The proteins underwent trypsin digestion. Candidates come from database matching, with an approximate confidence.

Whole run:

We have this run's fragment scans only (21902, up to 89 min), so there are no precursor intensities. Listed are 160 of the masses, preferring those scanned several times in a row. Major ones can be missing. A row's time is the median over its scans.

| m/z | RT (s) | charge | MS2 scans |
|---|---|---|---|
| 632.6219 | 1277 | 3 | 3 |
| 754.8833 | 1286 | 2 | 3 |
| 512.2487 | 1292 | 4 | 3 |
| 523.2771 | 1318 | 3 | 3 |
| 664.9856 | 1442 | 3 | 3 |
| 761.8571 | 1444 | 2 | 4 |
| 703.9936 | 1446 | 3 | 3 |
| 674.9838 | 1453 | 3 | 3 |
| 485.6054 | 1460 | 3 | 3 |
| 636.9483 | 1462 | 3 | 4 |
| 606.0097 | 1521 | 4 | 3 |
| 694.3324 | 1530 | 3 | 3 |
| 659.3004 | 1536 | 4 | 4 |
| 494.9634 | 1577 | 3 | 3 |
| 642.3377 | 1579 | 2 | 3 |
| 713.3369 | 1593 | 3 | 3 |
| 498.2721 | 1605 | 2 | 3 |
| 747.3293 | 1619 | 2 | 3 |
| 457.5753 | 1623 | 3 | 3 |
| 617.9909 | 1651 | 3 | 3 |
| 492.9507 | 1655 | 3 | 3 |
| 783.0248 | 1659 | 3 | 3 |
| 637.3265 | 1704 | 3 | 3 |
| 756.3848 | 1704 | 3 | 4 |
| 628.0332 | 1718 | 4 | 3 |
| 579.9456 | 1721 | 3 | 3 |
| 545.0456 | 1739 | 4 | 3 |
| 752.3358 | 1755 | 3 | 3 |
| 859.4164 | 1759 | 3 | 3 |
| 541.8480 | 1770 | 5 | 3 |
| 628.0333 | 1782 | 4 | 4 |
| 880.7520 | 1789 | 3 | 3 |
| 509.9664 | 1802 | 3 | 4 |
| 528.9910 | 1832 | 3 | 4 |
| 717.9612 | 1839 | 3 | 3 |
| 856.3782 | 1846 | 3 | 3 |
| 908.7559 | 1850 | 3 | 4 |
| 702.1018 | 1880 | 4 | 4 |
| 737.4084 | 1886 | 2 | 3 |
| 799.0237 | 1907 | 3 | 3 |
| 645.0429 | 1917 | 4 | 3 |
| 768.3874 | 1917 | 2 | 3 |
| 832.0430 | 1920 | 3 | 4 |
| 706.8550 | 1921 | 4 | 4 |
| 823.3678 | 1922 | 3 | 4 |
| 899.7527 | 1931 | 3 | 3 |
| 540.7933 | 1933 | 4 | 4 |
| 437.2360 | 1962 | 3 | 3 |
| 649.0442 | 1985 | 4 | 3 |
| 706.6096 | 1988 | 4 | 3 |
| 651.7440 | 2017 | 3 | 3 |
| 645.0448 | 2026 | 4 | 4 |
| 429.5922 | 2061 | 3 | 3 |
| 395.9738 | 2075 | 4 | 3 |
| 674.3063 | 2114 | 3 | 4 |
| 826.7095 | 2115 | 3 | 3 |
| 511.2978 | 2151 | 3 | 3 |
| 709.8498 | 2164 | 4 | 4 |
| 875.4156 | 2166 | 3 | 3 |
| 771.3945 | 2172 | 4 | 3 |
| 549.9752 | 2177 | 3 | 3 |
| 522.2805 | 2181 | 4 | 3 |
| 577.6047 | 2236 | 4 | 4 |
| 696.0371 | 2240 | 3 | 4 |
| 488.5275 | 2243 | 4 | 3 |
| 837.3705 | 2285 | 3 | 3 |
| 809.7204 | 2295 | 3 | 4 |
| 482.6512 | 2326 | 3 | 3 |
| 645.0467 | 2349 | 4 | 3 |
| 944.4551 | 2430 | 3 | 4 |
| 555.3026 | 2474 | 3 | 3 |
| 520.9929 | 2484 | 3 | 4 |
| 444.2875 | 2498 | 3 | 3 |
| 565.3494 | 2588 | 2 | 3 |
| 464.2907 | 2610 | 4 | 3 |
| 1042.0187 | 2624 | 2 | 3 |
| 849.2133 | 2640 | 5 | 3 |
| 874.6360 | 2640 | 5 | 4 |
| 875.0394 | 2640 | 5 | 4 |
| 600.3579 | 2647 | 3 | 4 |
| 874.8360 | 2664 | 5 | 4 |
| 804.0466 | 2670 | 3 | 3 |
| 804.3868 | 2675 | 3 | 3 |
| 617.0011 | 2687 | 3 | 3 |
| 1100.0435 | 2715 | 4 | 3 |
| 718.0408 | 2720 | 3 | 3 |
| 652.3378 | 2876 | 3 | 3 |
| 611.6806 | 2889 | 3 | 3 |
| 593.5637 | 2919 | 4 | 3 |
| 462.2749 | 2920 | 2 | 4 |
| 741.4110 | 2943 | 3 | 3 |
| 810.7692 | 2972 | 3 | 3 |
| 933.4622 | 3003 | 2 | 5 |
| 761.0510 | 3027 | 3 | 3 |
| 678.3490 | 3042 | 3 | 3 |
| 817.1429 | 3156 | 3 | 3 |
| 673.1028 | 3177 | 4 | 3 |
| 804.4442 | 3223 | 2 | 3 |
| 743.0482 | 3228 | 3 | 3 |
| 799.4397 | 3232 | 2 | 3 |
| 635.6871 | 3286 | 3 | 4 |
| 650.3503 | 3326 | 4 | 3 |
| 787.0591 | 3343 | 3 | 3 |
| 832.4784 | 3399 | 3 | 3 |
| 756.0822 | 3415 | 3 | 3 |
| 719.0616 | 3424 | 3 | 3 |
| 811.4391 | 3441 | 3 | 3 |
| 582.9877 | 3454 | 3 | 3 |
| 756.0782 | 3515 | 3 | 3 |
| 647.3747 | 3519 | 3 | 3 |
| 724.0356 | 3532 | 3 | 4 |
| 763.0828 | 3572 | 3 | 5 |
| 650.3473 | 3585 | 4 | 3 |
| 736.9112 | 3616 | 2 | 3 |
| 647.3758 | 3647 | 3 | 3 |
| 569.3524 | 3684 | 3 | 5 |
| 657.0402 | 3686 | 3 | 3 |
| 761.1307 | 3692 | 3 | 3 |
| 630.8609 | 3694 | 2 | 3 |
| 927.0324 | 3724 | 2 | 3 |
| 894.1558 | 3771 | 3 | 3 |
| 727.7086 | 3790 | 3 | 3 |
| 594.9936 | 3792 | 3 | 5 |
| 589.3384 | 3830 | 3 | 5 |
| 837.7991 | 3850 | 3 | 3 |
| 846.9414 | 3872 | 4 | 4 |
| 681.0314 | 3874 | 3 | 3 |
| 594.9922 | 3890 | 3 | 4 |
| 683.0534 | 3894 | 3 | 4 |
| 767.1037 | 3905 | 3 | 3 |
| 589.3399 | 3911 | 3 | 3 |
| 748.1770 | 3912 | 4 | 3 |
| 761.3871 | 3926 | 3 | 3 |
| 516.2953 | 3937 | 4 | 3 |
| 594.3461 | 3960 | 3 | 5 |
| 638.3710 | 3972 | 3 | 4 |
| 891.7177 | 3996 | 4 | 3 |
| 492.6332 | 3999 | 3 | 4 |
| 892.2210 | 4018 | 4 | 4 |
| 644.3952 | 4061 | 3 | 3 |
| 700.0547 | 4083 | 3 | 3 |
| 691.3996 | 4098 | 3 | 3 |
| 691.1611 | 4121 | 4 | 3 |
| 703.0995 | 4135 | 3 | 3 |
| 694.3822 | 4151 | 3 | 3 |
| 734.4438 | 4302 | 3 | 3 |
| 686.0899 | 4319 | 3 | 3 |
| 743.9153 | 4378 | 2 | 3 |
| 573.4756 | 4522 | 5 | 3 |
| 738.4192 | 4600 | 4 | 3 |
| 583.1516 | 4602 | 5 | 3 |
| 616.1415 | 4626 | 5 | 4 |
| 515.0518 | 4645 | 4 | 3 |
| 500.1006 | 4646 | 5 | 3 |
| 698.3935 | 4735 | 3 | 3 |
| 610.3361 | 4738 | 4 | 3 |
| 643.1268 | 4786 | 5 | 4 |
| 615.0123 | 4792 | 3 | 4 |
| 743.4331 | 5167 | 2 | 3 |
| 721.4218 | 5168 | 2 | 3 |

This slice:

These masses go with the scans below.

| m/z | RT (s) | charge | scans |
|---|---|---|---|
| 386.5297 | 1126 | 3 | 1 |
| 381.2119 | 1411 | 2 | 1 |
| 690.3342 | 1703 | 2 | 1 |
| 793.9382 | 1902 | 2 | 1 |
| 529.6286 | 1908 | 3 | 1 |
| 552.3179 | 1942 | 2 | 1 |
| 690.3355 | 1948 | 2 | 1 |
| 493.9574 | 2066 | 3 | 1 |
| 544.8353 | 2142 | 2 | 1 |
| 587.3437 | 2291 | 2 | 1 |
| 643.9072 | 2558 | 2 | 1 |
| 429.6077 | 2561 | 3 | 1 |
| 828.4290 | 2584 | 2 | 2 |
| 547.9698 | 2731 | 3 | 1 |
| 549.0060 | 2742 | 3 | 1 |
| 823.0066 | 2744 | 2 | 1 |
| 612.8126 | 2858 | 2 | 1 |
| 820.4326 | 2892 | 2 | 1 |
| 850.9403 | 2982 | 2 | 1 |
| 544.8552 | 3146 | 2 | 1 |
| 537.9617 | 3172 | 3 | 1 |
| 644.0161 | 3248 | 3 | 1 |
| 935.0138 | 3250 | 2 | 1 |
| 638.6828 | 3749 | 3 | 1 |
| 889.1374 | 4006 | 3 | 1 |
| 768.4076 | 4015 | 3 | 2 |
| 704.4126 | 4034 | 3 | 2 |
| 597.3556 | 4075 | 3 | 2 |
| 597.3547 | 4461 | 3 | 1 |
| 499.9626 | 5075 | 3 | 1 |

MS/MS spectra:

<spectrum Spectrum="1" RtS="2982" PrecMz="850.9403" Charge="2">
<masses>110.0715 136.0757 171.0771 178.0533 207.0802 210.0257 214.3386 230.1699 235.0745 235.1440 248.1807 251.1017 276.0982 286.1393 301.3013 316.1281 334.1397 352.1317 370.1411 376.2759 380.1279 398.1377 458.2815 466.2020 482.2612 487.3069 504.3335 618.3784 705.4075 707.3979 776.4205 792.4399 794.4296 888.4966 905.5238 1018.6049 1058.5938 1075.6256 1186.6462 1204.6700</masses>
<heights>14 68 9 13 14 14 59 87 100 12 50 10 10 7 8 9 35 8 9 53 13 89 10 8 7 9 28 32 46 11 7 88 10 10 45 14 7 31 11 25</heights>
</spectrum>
Interpreted peaks: 376.2759 y1 | 504.3335 y2 | 618.3784 y3 | 705.4075 y4 | 792.4399 y5 | 905.5238 y6 | 1018.6049 y7 | 1075.6256 y8 | 1204.6700 y9 | 235.0745 b2 | 398.1377 b3 | 487.3069 y2-NH3 | 888.4966 y6-NH3 | 1058.5938 y8-NH3 | 171.0771 b2-CH4SO | 334.1397 b3-CH4SO | 380.1279 b3-H2O | 207.0802 a2 | 370.1411 a3 | 251.1017 internal SY | 286.1393 internal VEG | 136.0757 imm Y | 230.1699 tag ion
ID: M[+15.9949]SYVEGLLSSNQK[+229.1629] (0.99)

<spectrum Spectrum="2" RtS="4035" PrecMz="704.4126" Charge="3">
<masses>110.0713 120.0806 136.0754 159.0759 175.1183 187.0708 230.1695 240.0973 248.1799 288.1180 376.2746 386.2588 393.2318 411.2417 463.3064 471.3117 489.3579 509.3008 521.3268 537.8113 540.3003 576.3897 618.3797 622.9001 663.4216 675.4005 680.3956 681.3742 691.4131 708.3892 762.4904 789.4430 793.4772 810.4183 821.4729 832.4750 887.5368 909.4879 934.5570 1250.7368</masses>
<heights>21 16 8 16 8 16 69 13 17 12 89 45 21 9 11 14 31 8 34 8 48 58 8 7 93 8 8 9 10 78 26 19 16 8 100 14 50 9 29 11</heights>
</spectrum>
Interpreted peaks: 376.2746 y1 | 489.3579 y2 | 576.3897 y3 | 663.4216 y4 | 762.4904 y5 | 393.2318 b1 | 540.3003 b2 | 708.3892 b4 | 821.4729 b5 | 934.5570 b6 | 680.3956 a4 | 793.4772 a5 | 159.0759 internal TG | 187.0708 internal GE | 288.1180 internal TGE | 120.0806 imm F | 136.0754 imm Y | 230.1695 tag ion
ID: [+229.1629]-YFPALLTGEQVSSLK[+229.1629] (0.99)

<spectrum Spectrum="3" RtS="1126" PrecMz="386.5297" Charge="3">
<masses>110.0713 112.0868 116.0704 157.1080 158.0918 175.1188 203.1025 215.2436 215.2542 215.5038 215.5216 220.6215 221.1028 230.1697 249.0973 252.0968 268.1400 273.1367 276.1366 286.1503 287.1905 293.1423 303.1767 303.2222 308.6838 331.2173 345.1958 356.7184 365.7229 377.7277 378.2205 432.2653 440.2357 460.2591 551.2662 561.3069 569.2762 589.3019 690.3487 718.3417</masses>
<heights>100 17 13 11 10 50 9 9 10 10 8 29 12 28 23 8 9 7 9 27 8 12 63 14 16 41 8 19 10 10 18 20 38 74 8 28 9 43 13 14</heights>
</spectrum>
Interpreted peaks: 175.1188 y1 | 303.1767 y2 | 440.2357 y3 | 220.6215 y3 2+ | 569.2762 y4 | 331.2173 b1 | 460.2591 b2 | 589.3019 b3 | 718.3417 b4 | 157.1080 y1-H2O | 158.0918 y1-NH3 | 286.1503 y2-NH3 | 551.2662 y4-H2O | 276.1366 y4-H2O 2+ | 303.2222 a1 | 432.2653 a2 | 561.3069 a3 | 690.3487 a4 | 110.0713 imm H | 112.0868 imm R-NH3 | 230.1697 tag ion
ID: [+229.1629]-TEEEHQR (0.99)

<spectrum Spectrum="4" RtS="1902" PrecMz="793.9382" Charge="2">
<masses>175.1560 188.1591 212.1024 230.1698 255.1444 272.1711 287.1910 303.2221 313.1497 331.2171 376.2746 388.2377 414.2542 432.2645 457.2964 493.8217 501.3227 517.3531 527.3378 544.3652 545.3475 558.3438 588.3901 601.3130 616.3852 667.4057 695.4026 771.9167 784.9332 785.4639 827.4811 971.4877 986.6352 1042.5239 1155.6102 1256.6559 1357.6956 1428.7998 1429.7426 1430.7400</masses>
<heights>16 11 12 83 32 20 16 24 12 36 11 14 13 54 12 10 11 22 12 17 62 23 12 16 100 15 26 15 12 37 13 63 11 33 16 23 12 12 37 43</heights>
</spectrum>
Interpreted peaks: 272.1711 y2 | 971.4877 y9 | 1042.5239 y10 | 1155.6102 y11 | 1256.6559 y12 | 331.2171 b1 | 432.2645 b2 | 545.3475 b3 | 616.3852 b4 | 827.4811 b6 | 255.1444 y2-NH3 | 414.2542 b2-H2O | 527.3378 b3-H2O | 303.2221 a1 | 517.3531 a3 | 588.3901 a4 | 784.9332 p-H2O 2+ | 212.1024 internal PN | 313.1497 internal PNT | 230.1698 tag ion
ID: [+229.1629]-TTLAPNTQTASPR (0.99)

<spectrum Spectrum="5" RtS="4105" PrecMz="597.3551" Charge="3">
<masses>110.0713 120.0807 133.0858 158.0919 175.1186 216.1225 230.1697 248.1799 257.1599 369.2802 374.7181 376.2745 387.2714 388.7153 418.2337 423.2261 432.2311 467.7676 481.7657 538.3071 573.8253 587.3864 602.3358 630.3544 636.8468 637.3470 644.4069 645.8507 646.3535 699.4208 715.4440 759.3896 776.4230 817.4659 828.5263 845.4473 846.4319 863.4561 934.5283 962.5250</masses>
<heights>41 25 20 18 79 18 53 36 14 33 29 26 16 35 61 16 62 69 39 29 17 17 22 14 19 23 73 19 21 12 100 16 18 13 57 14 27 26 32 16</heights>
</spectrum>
Interpreted peaks: 175.1186 y1 | 387.2714 y3 | 587.3864 y5 | 644.4069 y6 | 715.4440 y7 | 828.5263 y8 | 776.4230 b5 | 388.7153 b5 2+ | 863.4561 b6 | 432.2311 b6 2+ | 962.5250 b7 | 481.7657 b7 2+ | 538.3071 b8 2+ | 573.8253 b9 2+ | 602.3358 b10 2+ | 645.8507 b11 2+ | 158.0919 y1-NH3 | 257.1599 y2-NH3 | 630.3544 b4-NH3 | 759.3896 b5-NH3 | 845.4473 b6-H2O | 846.4319 b6-NH3 | 423.2261 b6-H2O 2+ | 636.8468 b11-H2O 2+ | 934.5283 a7 | 120.0807 imm F | 230.1697 tag ion | 637.3470 b11-H2O 2+ iso1 | 646.3535 b11 2+ iso1
ID: [+229.1629]-RFGGESVLAGSIIVR (0.99)

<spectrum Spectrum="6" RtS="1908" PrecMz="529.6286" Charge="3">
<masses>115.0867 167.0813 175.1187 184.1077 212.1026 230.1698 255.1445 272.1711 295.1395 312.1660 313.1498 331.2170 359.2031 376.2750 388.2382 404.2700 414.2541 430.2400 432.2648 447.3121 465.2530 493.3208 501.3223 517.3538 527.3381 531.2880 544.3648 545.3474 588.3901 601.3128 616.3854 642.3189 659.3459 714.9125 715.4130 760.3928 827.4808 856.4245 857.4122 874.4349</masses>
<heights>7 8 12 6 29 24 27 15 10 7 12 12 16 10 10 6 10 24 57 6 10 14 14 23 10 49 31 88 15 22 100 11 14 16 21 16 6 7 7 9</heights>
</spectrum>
Same neutral mass as scan 4, in a different charge state and at about the same time. Recurring here: that scan's b1, b2, b3, b4, b6 and y2.
Interpreted peaks: 175.1187 y1 | 272.1711 y2 | 359.2031 y3 | 430.2400 y4 | 531.2880 y5 | 659.3459 y6 | 760.3928 y7 | 874.4349 y8 | 331.2170 b1 | 432.2648 b2 | 545.3474 b3 | 616.3854 b4 | 827.4808 b6 | 255.1445 y2-NH3 | 642.3189 y6-NH3 | 856.4245 y8-H2O | 857.4122 y8-NH3 | 414.2541 b2-H2O | 527.3381 b3-H2O | 404.2700 a2 | 517.3538 a3 | 588.3901 a4 | 184.1077 internal PN-CO | 212.1026 internal PN | 295.1395 internal PNT-H2O | 313.1498 internal PNT | 230.1698 tag ion
ID: [+229.1629]-TTLAPNTQTASPR (0.99)

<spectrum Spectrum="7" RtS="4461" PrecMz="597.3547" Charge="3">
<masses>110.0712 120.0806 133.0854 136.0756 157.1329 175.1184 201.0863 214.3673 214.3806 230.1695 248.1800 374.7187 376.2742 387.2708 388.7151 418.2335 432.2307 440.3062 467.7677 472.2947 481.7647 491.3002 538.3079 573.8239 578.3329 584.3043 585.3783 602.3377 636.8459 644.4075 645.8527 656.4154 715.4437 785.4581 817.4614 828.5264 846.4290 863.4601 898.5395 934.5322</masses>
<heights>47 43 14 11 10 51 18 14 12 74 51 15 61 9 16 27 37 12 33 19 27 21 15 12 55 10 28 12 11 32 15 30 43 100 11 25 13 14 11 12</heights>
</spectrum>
The same precursor as scan 5, but 6 min later. Shared peaks include scan 5's b9 2+, b10 2+, b11 2+, y1, y3, y6, y7 and y8.
Interpreted peaks: 175.1184 y1 | 387.2708 y3 | 644.4075 y6 | 715.4437 y7 | 828.5264 y8 | 388.7151 b5 2+ | 863.4601 b6 | 432.2307 b6 2+ | 481.7647 b7 2+ | 538.3079 b8 2+ | 573.8239 b9 2+ | 602.3377 b10 2+ | 645.8527 b11 2+ | 846.4290 b6-NH3 | 636.8459 b11-H2O 2+ | 120.0806 imm F | 230.1695 tag ion
ID: [+229.1629]-RFGGESVLAGSIIVR (0.99)
Likely co-fragmented peptide: [+229.1629]-ELLAEIAELSDK[+229.1629] [z=3] - 376.2742 y1 | 472.2947 b2 | 491.3002 y2 | 578.3329 y3 | 585.3783 b3 | 656.4154 b4 | 785.4581 b5 | 898.5395 b6

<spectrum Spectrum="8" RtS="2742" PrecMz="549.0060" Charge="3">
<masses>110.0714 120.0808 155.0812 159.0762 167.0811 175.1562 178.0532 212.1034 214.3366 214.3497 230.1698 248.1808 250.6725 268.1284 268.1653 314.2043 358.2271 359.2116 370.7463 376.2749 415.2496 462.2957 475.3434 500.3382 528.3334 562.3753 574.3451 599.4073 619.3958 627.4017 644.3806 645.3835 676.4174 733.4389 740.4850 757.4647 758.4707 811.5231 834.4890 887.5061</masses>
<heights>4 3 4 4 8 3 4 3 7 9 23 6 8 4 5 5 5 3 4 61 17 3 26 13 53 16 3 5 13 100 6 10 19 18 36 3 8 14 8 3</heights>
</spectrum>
Interpreted peaks: 376.2749 y1 | 475.3434 y2 | 562.3753 y3 | 619.3958 y4 | 676.4174 y5 | 733.4389 y6 | 834.4890 y7 | 358.2271 b1 | 415.2496 b2 | 528.3334 b3 | 627.4017 b4 | 740.4850 b5 | 811.5231 b6 | 887.5061 y8-H2O | 500.3382 a3 | 599.4073 a4 | 159.0762 internal TG | 230.1698 tag ion
ID: [+229.1629]-QGIVLATGGGSVK[+229.1629] (0.99)

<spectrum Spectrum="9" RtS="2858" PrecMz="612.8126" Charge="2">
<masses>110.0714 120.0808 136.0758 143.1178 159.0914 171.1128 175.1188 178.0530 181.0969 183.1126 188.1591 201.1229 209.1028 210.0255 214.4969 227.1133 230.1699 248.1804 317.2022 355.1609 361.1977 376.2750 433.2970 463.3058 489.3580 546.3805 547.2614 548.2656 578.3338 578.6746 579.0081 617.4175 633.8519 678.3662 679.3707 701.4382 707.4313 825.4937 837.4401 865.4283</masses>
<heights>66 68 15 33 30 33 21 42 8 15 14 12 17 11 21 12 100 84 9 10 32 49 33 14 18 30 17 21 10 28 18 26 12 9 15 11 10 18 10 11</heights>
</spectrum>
Interpreted peaks: 175.1188 y1 | 361.1977 y2 | 547.2614 y4 | 317.2022 b1 | 678.3662 b4 | 120.0808 imm F | 159.0914 imm W | 230.1699 tag ion
ID: [+229.1629]-SFVDGEWR (0.95)

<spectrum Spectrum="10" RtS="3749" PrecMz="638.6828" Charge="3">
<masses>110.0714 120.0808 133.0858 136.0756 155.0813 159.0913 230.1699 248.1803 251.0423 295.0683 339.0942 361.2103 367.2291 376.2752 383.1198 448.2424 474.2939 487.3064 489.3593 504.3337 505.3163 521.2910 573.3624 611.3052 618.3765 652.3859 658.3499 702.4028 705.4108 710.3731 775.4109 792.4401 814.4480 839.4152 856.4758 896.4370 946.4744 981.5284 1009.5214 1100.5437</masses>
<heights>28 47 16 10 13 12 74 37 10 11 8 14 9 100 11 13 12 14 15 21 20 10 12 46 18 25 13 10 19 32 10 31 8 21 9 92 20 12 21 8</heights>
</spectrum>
Compared with scan 1, the neutral mass is about 213.16 Da heavier. Recurring here: that scan's y1, y2, y3, y4 and y5. Moved by the same mass: scan 1's b2 to 448.2424, b3 to 611.3052.
Interpreted peaks: 376.2752 y1 | 504.3337 y2 | 618.3765 y3 | 705.4108 y4 | 792.4401 y5 | 361.2103 b1 | 448.2424 b2 | 611.3052 b3 | 710.3731 b4 | 839.4152 b5 | 896.4370 b6 | 1009.5214 b7 | 487.3064 y2-NH3 | 775.4109 y5-NH3 | 981.5284 a7 | 136.0756 imm Y | 230.1699 tag ion
ID: [+229.1629]-MSYVEGLLSSNQK[+229.1629] (0.99)

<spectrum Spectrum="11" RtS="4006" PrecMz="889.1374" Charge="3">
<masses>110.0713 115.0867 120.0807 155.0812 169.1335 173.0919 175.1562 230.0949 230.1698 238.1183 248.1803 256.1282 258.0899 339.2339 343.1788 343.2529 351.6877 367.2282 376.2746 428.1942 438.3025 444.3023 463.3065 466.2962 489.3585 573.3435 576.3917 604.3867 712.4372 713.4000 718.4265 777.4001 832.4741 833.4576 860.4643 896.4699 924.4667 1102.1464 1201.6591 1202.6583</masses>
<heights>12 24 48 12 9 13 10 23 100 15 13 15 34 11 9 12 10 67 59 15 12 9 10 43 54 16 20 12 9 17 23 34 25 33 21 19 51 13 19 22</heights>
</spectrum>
Interpreted peaks: 376.2746 y1 | 489.3585 y2 | 604.3867 y3 | 718.4265 y4 | 833.4576 y5 | 1201.6591 y9 | 343.2529 b1 | 444.3023 b2 | 573.3435 b3 | 777.4001 b5 | 924.4667 b6 | 713.4000 b5-CH4SO | 860.4643 b6-CH4SO | 896.4699 a6 | 238.1183 internal PGT-H2O | 256.1282 internal PGT | 428.1942 internal PC[+57.0215]IG | 120.0807 imm F | 230.1698 tag ion | 1202.6583 y9 iso1
ID: [+229.1629]-LTEM[+15.9949]GFPC[+57.0215]IGLPGTIDNDIK[+229.1629] (0.99)

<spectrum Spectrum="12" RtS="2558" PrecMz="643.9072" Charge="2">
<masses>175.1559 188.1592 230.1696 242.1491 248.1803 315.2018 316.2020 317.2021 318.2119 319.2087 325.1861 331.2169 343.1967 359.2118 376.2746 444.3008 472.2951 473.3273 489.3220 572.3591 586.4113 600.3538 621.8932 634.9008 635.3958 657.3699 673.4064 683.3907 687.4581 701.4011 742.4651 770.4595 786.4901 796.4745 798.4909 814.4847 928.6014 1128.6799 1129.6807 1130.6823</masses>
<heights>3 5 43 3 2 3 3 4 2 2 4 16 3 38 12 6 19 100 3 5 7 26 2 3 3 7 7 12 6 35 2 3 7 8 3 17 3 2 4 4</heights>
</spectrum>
Interpreted peaks: 376.2746 y1 | 473.3273 y2 | 586.4113 y3 | 687.4581 y4 | 928.6014 y6 | 359.2118 b1 | 472.2951 b2 | 600.3538 b3 | 701.4011 b4 | 814.4847 b5 | 798.4909 y5-NH3 | 683.3907 b4-H2O | 796.4745 b5-H2O | 331.2169 a1 | 444.3008 a2 | 572.3591 a3 | 673.4064 a4 | 786.4901 a5 | 634.9008 p-H2O 2+ | 635.3958 p-NH3 2+ | 242.1491 internal LQ | 325.1861 internal LQT-H2O | 343.1967 internal LQT | 230.1696 tag ion
ID: [+229.1629]-ELQTIPK[+229.1629] (0.99)

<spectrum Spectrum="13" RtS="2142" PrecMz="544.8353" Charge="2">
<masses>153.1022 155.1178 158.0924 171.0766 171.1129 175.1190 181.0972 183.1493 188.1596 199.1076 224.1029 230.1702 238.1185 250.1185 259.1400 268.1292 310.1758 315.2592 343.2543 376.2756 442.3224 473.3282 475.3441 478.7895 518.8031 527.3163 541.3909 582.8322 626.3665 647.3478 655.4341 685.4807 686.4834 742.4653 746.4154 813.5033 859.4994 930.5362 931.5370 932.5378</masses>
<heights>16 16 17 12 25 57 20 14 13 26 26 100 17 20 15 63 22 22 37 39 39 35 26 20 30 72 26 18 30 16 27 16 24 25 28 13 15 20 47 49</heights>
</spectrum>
Interpreted peaks: 175.1190 y1 | 647.3478 y6 | 746.4154 y7 | 343.2543 b1 | 442.3224 b2 | 541.3909 b3 | 655.4341 b4 | 742.4653 b5 | 813.5033 b6 | 158.0924 y1-NH3 | 259.1400 y2-NH3 | 315.2592 a1 | 230.1702 tag ion
ID: [+229.1629]-LVVNSATR (0.99)

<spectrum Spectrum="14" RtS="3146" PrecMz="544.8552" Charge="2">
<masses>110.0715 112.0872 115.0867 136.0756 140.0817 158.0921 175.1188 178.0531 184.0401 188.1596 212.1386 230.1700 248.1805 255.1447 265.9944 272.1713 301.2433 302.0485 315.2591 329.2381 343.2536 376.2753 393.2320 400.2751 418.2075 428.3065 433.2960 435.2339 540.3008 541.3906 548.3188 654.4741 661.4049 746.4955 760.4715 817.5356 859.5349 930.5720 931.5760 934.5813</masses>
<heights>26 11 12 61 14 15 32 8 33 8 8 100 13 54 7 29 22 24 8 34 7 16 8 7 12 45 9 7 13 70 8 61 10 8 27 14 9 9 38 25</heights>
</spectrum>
Interpreted peaks: 175.1188 y1 | 272.1713 y2 | 435.2339 y3 | 548.3188 y4 | 661.4049 y5 | 760.4715 y6 | 329.2381 b1 | 428.3065 b2 | 541.3906 b3 | 654.4741 b4 | 817.5356 b5 | 158.0921 y1-NH3 | 255.1447 y2-NH3 | 418.2075 y3-NH3 | 301.2433 a1 | 112.0872 imm R-NH3 | 136.0756 imm Y | 230.1700 tag ion
ID: [+229.1629]-VVILYPR (0.99)

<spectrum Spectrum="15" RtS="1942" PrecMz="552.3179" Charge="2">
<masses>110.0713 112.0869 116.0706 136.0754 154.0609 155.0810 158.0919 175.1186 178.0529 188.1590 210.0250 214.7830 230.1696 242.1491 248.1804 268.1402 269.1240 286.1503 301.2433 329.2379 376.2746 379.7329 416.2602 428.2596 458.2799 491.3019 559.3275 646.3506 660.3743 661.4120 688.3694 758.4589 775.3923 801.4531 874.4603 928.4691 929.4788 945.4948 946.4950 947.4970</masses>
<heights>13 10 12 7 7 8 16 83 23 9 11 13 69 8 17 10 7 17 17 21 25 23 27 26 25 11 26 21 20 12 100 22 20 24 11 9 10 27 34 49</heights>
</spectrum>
Interpreted peaks: 175.1186 y1 | 416.2602 y3 | 646.3506 y5 | 775.3923 y6 | 329.2379 b1 | 458.2799 b2 | 559.3275 b3 | 688.3694 b4 | 801.4531 b5 | 158.0919 y1-NH3 | 286.1503 y2-NH3 | 301.2433 a1 | 660.3743 a4 | 242.1491 internal IQ | 112.0869 imm R-NH3 | 230.1696 tag ion
ID: [+229.1629]-VETEIQR (0.99)

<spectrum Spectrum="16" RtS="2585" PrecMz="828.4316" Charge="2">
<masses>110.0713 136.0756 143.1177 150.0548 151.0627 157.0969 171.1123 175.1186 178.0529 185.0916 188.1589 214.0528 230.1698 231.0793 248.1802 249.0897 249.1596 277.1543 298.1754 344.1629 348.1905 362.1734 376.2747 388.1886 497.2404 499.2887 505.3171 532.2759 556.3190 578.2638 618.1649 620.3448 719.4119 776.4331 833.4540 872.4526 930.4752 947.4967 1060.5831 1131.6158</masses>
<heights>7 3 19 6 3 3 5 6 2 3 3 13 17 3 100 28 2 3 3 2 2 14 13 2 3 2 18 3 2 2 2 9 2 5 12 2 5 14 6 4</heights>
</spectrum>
Interpreted peaks: 376.2747 y1 | 505.3171 y2 | 620.3448 y3 | 719.4119 y4 | 776.4331 y5 | 833.4540 y6 | 947.4967 y7 | 1060.5831 y8 | 1131.6158 y9 | 249.0897 b2 | 362.1734 b3 | 930.4752 y7-NH3 | 185.0916 b2-CH4SO | 231.0793 b2-H2O | 298.1754 b3-CH4SO | 344.1629 b3-H2O | 532.2759 b5-CH4SO | 578.2638 b5-H2O | 348.1905 internal LYA | 136.0756 imm Y | 230.1698 tag ion
ID: TM[+15.9949]LYAINGGVDEK[+229.1629] (0.99)

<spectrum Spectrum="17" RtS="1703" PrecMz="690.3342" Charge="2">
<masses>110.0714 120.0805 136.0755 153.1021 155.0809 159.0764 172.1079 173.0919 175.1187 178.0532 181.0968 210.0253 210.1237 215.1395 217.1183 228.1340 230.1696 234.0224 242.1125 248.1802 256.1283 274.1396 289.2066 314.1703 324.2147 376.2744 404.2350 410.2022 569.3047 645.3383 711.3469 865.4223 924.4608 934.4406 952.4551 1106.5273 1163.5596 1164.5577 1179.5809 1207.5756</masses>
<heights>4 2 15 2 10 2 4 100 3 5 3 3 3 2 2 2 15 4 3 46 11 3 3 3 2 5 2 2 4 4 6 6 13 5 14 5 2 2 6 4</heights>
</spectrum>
Interpreted peaks: 173.0919 y2 | 274.1396 y3 | 711.3469 b5 | 865.4223 b7 | 952.4551 b8 | 1106.5273 b10 | 1207.5756 b11 | 155.0809 y2-H2O | 256.1283 y3-H2O | 410.2022 y5-H2O | 934.4406 b8-H2O | 289.2066 a1 | 924.4608 a8 | 1179.5809 a11 | 159.0764 internal GT | 242.1125 internal SPG | 136.0755 imm Y | 230.1696 tag ion
ID: [+229.1629]-SGYSSPGSPGTPG (0.80)

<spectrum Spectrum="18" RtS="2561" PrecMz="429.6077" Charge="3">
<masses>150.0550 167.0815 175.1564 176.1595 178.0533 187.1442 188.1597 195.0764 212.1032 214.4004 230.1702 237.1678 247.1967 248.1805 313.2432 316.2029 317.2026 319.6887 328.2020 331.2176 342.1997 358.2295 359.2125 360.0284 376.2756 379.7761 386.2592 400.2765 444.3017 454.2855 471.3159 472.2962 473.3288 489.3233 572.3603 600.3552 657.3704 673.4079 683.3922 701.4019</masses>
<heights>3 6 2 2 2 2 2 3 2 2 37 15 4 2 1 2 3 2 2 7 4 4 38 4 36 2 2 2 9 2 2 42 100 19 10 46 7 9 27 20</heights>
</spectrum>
Same neutral mass as scan 12, at another charge and at about the same time. Recurring here: scan 12's b1, b2, b3, b4, y1 and y2.
Interpreted peaks: 376.2756 y1 | 473.3288 y2 | 237.1678 y2 2+ | 359.2125 b1 | 472.2962 b2 | 600.3552 b3 | 701.4019 b4 | 454.2855 b2-H2O | 683.3922 b4-H2O | 331.2176 a1 | 444.3017 a2 | 572.3603 a3 | 673.4079 a4 | 230.1702 tag ion
ID: [+229.1629]-ELQTIPK[+229.1629] (0.99)

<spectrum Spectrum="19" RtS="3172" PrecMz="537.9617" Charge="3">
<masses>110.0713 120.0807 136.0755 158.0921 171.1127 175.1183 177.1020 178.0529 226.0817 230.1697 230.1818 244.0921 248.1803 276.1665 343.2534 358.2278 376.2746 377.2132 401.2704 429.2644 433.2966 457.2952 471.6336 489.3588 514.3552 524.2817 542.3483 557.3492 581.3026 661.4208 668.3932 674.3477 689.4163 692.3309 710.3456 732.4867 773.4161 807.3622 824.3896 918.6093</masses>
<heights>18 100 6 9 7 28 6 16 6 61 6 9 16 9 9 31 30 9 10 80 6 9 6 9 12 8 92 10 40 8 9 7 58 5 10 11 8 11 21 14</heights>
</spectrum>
Interpreted peaks: 175.1183 y1 | 276.1665 y2 | 377.2132 y3 | 524.2817 y4 | 581.3026 y5 | 710.3456 y6 | 824.3896 y7 | 358.2278 b1 | 429.2644 b2 | 542.3483 b3 | 689.4163 b4 | 158.0921 y1-NH3 | 692.3309 y6-H2O | 807.3622 y7-NH3 | 401.2704 a2 | 514.3552 a3 | 661.4208 a4 | 226.0817 internal NE-H2O | 244.0921 internal NE | 120.0807 imm F | 230.1697 tag ion
ID: [+229.1629]-QALFVNEGFTTR (0.99)

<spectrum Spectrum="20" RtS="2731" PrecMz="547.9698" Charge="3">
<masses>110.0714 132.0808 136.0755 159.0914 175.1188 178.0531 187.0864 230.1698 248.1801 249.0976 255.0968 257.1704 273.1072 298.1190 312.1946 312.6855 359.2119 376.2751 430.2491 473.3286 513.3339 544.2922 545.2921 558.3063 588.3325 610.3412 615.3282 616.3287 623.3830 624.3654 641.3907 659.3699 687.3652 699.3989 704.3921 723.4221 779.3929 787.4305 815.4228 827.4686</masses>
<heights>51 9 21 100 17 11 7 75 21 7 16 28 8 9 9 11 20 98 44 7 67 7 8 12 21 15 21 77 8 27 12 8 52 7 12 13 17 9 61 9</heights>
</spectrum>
Interpreted peaks: 376.2751 y1 | 513.3339 y2 | 257.1704 y2 2+ | 641.3907 y3 | 827.4686 y4 | 359.2119 b1 | 430.2491 b2 | 616.3287 b3 | 687.3652 b4 | 815.4228 b5 | 623.3830 y3-H2O | 624.3654 y3-NH3 | 312.6855 y3-NH3 2+ | 588.3325 a3 | 659.3699 a4 | 787.4305 a5 | 110.0714 imm H | 159.0914 imm W | 230.1698 tag ion
ID: [+229.1629]-EAWAQWQHK[+229.1629] (0.99)

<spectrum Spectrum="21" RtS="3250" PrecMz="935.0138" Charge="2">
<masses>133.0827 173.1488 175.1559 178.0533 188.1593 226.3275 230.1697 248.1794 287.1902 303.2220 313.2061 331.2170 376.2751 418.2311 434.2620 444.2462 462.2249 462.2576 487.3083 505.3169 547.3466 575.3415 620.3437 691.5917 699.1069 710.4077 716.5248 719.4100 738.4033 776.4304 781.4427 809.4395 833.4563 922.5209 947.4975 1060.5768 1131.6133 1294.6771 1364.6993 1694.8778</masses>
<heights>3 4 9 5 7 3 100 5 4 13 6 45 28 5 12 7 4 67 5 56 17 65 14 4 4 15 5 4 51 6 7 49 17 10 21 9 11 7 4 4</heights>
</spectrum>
Compared with scan 16, this peptide measures about 213.16 Da heavier. Shared peaks include that scan's y2, y3, y4, y5, y6, y7, y8 and y9. Shifted by that mass: scan 16's b2 to 462.2576, b3 to 575.3415.
Interpreted peaks: 376.2751 y1 | 505.3169 y2 | 620.3437 y3 | 719.4100 y4 | 776.4304 y5 | 833.4563 y6 | 947.4975 y7 | 1060.5768 y8 | 1131.6133 y9 | 1294.6771 y10 | 331.2170 b1 | 462.2576 b2 | 575.3415 b3 | 738.4033 b4 | 809.4395 b5 | 922.5209 b6 | 1364.6993 b11 | 487.3083 y2-H2O | 444.2462 b2-H2O | 303.2220 a1 | 434.2620 a2 | 547.3466 a3 | 710.4077 a4 | 781.4427 a5 | 230.1697 tag ion
ID: [+229.1629]-TMLYAINGGVDEK[+229.1629] (0.99)

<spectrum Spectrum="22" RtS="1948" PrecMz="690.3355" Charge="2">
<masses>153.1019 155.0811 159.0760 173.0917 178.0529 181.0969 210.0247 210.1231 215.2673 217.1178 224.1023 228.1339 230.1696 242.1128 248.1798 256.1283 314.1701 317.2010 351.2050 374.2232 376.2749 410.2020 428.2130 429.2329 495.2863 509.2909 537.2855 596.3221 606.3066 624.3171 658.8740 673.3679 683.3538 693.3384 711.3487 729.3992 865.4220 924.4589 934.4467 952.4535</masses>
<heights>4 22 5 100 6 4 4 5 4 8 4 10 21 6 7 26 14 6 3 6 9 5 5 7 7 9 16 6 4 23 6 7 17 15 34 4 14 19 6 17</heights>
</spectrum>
Interpreted peaks: 173.0917 y2 | 428.2130 y5 | 317.2010 b1 | 374.2232 b2 | 537.2855 b3 | 624.3171 b4 | 711.3487 b5 | 865.4220 b7 | 952.4535 b8 | 155.0811 y2-H2O | 256.1283 y3-H2O | 410.2020 y5-H2O | 606.3066 b4-H2O | 693.3384 b5-H2O | 934.4467 b8-H2O | 509.2909 a3 | 596.3221 a4 | 683.3538 a5 | 924.4589 a8 | 159.0760 internal GT | 224.1023 internal SPG-H2O | 242.1128 internal SPG | 230.1696 tag ion
ID: [+229.1629]-SGYSSPGSPGTPG (0.99)

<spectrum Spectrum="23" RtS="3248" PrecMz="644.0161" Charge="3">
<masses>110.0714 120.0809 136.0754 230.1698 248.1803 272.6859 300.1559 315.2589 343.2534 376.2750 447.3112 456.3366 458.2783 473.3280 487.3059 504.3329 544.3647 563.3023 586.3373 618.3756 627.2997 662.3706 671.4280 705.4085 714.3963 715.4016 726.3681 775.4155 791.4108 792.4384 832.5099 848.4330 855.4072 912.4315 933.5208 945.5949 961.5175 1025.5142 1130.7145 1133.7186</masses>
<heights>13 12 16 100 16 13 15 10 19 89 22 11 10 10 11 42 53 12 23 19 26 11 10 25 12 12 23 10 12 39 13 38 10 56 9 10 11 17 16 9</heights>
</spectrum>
Relative to scan 1, this peptide measures about 229.16 Da heavier. The peaks in common include that scan's y1, y2, y3, y4 and y5. Shifted by that mass: that scan's b3 to 627.2997.
Interpreted peaks: 376.2750 y1 | 504.3329 y2 | 618.3756 y3 | 705.4085 y4 | 792.4384 y5 | 627.2997 b3 | 726.3681 b4 | 855.4072 b5 | 912.4315 b6 | 1025.5142 b7 | 487.3059 y2-NH3 | 775.4155 y5-NH3 | 563.3023 b3-CH4SO | 662.3706 b4-CH4SO | 791.4108 b5-CH4SO | 848.4330 b6-CH4SO | 961.5175 b7-CH4SO | 300.1559 internal EGL | 136.0754 imm Y | 230.1698 tag ion
ID: [+229.1629]-M[+15.9949]SYVEGLLSSNQK[+229.1629] (0.99)

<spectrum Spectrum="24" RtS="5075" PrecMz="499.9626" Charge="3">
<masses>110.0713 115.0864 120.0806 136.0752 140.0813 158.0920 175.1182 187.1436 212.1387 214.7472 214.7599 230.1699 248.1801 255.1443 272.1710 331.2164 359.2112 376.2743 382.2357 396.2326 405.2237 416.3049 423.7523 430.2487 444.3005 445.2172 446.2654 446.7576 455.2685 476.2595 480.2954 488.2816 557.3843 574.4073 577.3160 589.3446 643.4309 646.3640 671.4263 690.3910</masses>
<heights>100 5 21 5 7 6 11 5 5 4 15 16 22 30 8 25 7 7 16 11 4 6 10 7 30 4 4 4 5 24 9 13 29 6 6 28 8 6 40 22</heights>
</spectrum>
Interpreted peaks: 175.1182 y1 | 272.1710 y2 | 476.2595 y4 | 589.3446 y5 | 690.3910 y6 | 331.2164 b1 | 444.3005 b2 | 557.3843 b3 | 671.4263 b4 | 455.2685 b6 2+ | 158.0920 y1-NH3 | 255.1443 y2-NH3 | 405.2237 y7-H2O 2+ | 396.2326 b5-NH3 2+ | 446.2654 b6-H2O 2+ | 446.7576 b6-NH3 2+ | 416.3049 a2 | 643.4309 a4 | 110.0713 imm H | 120.0806 imm F | 230.1699 tag ion
ID: [+229.1629]-TILNHTLGFPR (0.99)

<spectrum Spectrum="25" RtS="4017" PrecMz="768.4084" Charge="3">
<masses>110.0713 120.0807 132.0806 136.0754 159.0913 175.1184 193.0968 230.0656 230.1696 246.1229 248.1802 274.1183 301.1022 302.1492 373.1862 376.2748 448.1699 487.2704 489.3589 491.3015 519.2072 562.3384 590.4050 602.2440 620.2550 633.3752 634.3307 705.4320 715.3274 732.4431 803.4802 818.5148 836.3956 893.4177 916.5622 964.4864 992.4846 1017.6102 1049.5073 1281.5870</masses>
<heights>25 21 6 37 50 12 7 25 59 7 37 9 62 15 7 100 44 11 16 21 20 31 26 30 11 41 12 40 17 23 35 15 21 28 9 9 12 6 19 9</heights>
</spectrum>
Interpreted peaks: 376.2748 y1 | 489.3589 y2 | 590.4050 y3 | 705.4320 y4 | 818.5148 y5 | 487.2704 b2 | 836.3956 b5 | 893.4177 b6 | 992.4846 b7 | 1049.5073 b8 | 964.4864 y15-NH3 2+ | 1281.5870 b10-H2O | 246.1229 internal SW-CO | 274.1183 internal SW | 120.0807 imm F | 136.0754 imm Y | 159.0913 imm W | 230.1696 tag ion
ID: [+229.1629]-EQFSDGVGYSWIDTLK[+229.1629] (0.90)

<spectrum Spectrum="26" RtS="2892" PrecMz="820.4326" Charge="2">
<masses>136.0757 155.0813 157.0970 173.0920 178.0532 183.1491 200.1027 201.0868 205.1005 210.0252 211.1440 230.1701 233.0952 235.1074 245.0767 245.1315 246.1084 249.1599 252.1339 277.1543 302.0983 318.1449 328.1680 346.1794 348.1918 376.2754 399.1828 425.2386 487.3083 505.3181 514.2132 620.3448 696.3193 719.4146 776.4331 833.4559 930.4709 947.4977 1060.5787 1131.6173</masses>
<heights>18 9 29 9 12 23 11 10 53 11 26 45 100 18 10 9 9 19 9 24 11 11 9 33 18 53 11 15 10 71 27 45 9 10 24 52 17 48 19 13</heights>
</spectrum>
Against scan 21, the neutral mass is about 229.16 Da lighter. The peaks in common include scan 21's y2, y3, y4, y5, y6, y7, y8 and y9. Shifted by that mass: that scan's b2 to 233.0952, b3 to 346.1794.
Interpreted peaks: 376.2754 y1 | 505.3181 y2 | 620.3448 y3 | 719.4146 y4 | 776.4331 y5 | 833.4559 y6 | 947.4977 y7 | 1060.5787 y8 | 1131.6173 y9 | 233.0952 b2 | 346.1794 b3 | 487.3083 y2-H2O | 930.4709 y7-NH3 | 328.1680 b3-H2O | 205.1005 a2 | 157.0970 internal GV | 235.1074 internal YA | 245.0767 internal DE | 245.1315 internal ML | 249.1599 internal LY-CO | 277.1543 internal LY | 348.1918 internal LYA | 136.0757 imm Y | 230.1701 tag ion
ID: TMLYAINGGVDEK[+229.1629] (0.99)

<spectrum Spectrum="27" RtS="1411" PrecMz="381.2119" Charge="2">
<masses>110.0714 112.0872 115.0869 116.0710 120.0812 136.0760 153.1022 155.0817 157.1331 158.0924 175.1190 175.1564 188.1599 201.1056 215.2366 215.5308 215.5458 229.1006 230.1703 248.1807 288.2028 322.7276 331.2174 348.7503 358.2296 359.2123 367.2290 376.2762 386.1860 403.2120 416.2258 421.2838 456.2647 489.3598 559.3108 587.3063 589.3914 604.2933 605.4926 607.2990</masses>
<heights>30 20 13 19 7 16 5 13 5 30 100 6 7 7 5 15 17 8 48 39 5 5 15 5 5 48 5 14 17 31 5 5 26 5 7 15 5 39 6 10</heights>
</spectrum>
Interpreted peaks: no ion series assigned
ID: not identified

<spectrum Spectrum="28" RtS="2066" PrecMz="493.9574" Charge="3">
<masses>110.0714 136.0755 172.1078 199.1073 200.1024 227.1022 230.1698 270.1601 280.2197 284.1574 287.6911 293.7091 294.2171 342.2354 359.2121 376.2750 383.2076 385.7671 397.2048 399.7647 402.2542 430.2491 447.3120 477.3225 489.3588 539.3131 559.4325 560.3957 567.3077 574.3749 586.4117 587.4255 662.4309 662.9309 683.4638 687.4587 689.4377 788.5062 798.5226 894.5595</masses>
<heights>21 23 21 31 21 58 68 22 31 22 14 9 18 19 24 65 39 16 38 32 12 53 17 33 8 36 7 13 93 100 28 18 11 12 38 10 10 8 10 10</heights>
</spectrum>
Interpreted peaks: 376.2750 y1 | 477.3225 y2 | 574.3749 y3 | 287.6911 y3 2+ | 687.4587 y4 | 359.2121 b1 | 430.2491 b2 | 567.3077 b3 | 284.1574 b3 2+ | 397.2048 b5 2+ | 402.2542 a2 | 539.3131 a3 | 199.1073 internal PT | 227.1022 internal PE | 110.0714 imm H | 230.1698 tag ion
ID: [+229.1629]-EAHPEIPTK[+229.1629] (0.99)
Likely co-fragmented peptide: [+229.1629]-K[+229.1629]PNPPIK[+229.1629] [z=3] - 489.3588 y2 | 586.4117 y3 | 683.4638 y4 | 798.5226 b3 | 894.5595 y6

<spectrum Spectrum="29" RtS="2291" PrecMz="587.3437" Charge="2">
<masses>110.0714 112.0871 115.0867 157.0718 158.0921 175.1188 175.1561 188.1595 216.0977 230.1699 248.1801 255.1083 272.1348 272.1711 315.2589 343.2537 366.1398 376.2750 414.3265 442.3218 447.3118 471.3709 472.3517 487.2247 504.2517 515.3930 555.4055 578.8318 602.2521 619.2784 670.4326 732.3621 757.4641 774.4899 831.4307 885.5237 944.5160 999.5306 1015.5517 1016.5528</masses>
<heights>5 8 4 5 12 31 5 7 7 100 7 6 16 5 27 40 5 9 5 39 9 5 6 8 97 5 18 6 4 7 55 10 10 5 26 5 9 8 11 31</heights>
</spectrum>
Interpreted peaks: 175.1188 y1 | 504.2517 y4 | 619.2784 y5 | 732.3621 y6 | 831.4307 y7 | 343.2537 b1 | 442.3218 b2 | 555.4055 b3 | 670.4326 b4 | 757.4641 b5 | 885.5237 b6 | 158.0921 y1-NH3 | 272.1348 y2-NH3 | 487.2247 y4-NH3 | 602.2521 y5-NH3 | 315.2589 a1 | 414.3265 a2 | 578.8318 p-NH3 2+ | 216.0977 internal SQ | 112.0871 imm R-NH3 | 230.1699 tag ion
ID: [+229.1629]-IVIDSQNR (0.99)

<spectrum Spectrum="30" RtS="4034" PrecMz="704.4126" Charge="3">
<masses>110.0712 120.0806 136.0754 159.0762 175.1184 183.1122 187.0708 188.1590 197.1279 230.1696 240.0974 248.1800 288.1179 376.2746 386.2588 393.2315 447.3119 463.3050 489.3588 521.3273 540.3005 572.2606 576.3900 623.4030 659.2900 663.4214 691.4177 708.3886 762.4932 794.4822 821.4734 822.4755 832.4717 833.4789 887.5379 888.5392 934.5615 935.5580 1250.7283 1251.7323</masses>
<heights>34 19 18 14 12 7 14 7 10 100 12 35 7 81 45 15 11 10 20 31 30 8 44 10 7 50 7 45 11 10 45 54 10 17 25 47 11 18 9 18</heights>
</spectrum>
The same precursor as scan 2 and at about the same time. Shared peaks include scan 2's b4, b5, b6, y1, y2, y3, y4 and y5.
Interpreted peaks: 376.2746 y1 | 489.3588 y2 | 576.3900 y3 | 663.4214 y4 | 762.4932 y5 | 393.2315 b1 | 540.3005 b2 | 708.3886 b4 | 821.4734 b5 | 934.5615 b6 | 288.1179 internal TGE | 120.0806 imm F | 136.0754 imm Y | 230.1696 tag ion
ID: [+229.1629]-YFPALLTGEQVSSLK[+229.1629] (0.99)

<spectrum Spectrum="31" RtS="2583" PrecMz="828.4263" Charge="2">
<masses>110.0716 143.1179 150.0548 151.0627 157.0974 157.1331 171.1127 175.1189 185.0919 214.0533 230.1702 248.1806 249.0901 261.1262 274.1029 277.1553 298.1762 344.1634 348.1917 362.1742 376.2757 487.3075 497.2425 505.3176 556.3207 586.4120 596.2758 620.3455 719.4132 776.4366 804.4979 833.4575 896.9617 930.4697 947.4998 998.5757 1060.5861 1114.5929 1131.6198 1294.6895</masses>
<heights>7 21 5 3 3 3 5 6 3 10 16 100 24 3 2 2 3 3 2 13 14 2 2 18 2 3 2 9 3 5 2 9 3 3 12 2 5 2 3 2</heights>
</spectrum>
Same precursor as scan 16 and at about the same time. The peaks in common include that scan's y2, y3, y4, y5, y6, y7, y8 and y9.
Interpreted peaks: 376.2757 y1 | 505.3176 y2 | 620.3455 y3 | 719.4132 y4 | 776.4366 y5 | 833.4575 y6 | 947.4998 y7 | 1060.5861 y8 | 1131.6198 y9 | 1294.6895 y10 | 249.0901 b2 | 362.1742 b3 | 596.2758 b5 | 487.3075 y2-H2O | 930.4697 y7-NH3 | 1114.5929 y9-NH3 | 185.0919 b2-CH4SO | 298.1762 b3-CH4SO | 344.1634 b3-H2O | 348.1917 internal LYA | 230.1702 tag ion
ID: TM[+15.9949]LYAINGGVDEK[+229.1629] (0.99)

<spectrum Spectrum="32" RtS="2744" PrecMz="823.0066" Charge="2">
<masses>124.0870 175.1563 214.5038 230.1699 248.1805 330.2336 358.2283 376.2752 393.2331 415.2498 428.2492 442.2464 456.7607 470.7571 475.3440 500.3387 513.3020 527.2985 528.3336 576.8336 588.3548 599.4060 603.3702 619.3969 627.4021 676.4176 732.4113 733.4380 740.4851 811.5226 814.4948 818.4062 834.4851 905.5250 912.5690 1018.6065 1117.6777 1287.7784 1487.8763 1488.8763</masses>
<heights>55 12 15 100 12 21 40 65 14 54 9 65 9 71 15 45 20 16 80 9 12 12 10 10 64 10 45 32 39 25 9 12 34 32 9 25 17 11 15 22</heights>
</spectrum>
The same neutral mass as scan 8, at another charge and at about the same time. The peaks in common include scan 8's b5, b6, y1, y2, y4, y5, y6 and y7.
Interpreted peaks: 376.2752 y1 | 475.3440 y2 | 619.3969 y4 | 676.4176 y5 | 733.4380 y6 | 834.4851 y7 | 905.5250 y8 | 1018.6065 y9 | 1117.6777 y10 | 1287.7784 y12 | 358.2283 b1 | 415.2498 b2 | 528.3336 b3 | 627.4021 b4 | 740.4851 b5 | 811.5226 b6 | 912.5690 b7 | 330.2336 a1 | 500.3387 a3 | 599.4060 a4 | 814.4948 p-NH3 2+ | 230.1699 tag ion
ID: [+229.1629]-QGIVLATGGGSVK[+229.1629] (0.99)

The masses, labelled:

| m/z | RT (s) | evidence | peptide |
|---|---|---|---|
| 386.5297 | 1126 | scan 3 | [+229.1629]-TEEEHQR |
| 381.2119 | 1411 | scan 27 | not assigned |
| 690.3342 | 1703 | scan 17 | [+229.1629]-SGYSSPGSPGTPG (uncertain) |
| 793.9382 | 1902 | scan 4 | [+229.1629]-TTLAPNTQTASPR |
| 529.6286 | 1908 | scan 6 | [+229.1629]-TTLAPNTQTASPR |
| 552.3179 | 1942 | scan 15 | [+229.1629]-VETEIQR |
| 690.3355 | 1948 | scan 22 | [+229.1629]-SGYSSPGSPGTPG |
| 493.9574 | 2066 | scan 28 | [+229.1629]-EAHPEIPTK[+229.1629] |
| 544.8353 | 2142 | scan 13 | [+229.1629]-LVVNSATR |
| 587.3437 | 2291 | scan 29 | [+229.1629]-IVIDSQNR |
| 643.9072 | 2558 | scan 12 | [+229.1629]-ELQTIPK[+229.1629] |
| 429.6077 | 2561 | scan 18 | [+229.1629]-ELQTIPK[+229.1629] |
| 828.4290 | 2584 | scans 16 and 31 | TM[+15.9949]LYAINGGVDEK[+229.1629] |
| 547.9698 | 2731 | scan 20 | [+229.1629]-EAWAQWQHK[+229.1629] |
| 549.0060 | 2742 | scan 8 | [+229.1629]-QGIVLATGGGSVK[+229.1629] |
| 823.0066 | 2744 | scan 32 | [+229.1629]-QGIVLATGGGSVK[+229.1629] |
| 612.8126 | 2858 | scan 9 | [+229.1629]-SFVDGEWR |
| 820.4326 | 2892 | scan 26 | TMLYAINGGVDEK[+229.1629] |
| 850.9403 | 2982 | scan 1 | M[+15.9949]SYVEGLLSSNQK[+229.1629] |
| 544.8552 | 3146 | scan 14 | [+229.1629]-VVILYPR |
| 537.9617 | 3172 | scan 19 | [+229.1629]-QALFVNEGFTTR |
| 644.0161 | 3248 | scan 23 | [+229.1629]-M[+15.9949]SYVEGLLSSNQK[+229.1629] |
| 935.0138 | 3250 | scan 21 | [+229.1629]-TMLYAINGGVDEK[+229.1629] |
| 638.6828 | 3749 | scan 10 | [+229.1629]-MSYVEGLLSSNQK[+229.1629] |
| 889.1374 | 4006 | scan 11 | [+229.1629]-LTEM[+15.9949]GFPC[+57.0215]IGLPGTIDNDIK[+229.1629] |
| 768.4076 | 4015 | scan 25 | [+229.1629]-EQFSDGVGYSWIDTLK[+229.1629] |
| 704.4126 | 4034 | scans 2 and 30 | [+229.1629]-YFPALLTGEQVSSLK[+229.1629] |
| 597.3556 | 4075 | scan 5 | [+229.1629]-RFGGESVLAGSIIVR |
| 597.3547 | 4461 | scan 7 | [+229.1629]-RFGGESVLAGSIIVR |
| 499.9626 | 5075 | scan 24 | [+229.1629]-TILNHTLGFPR |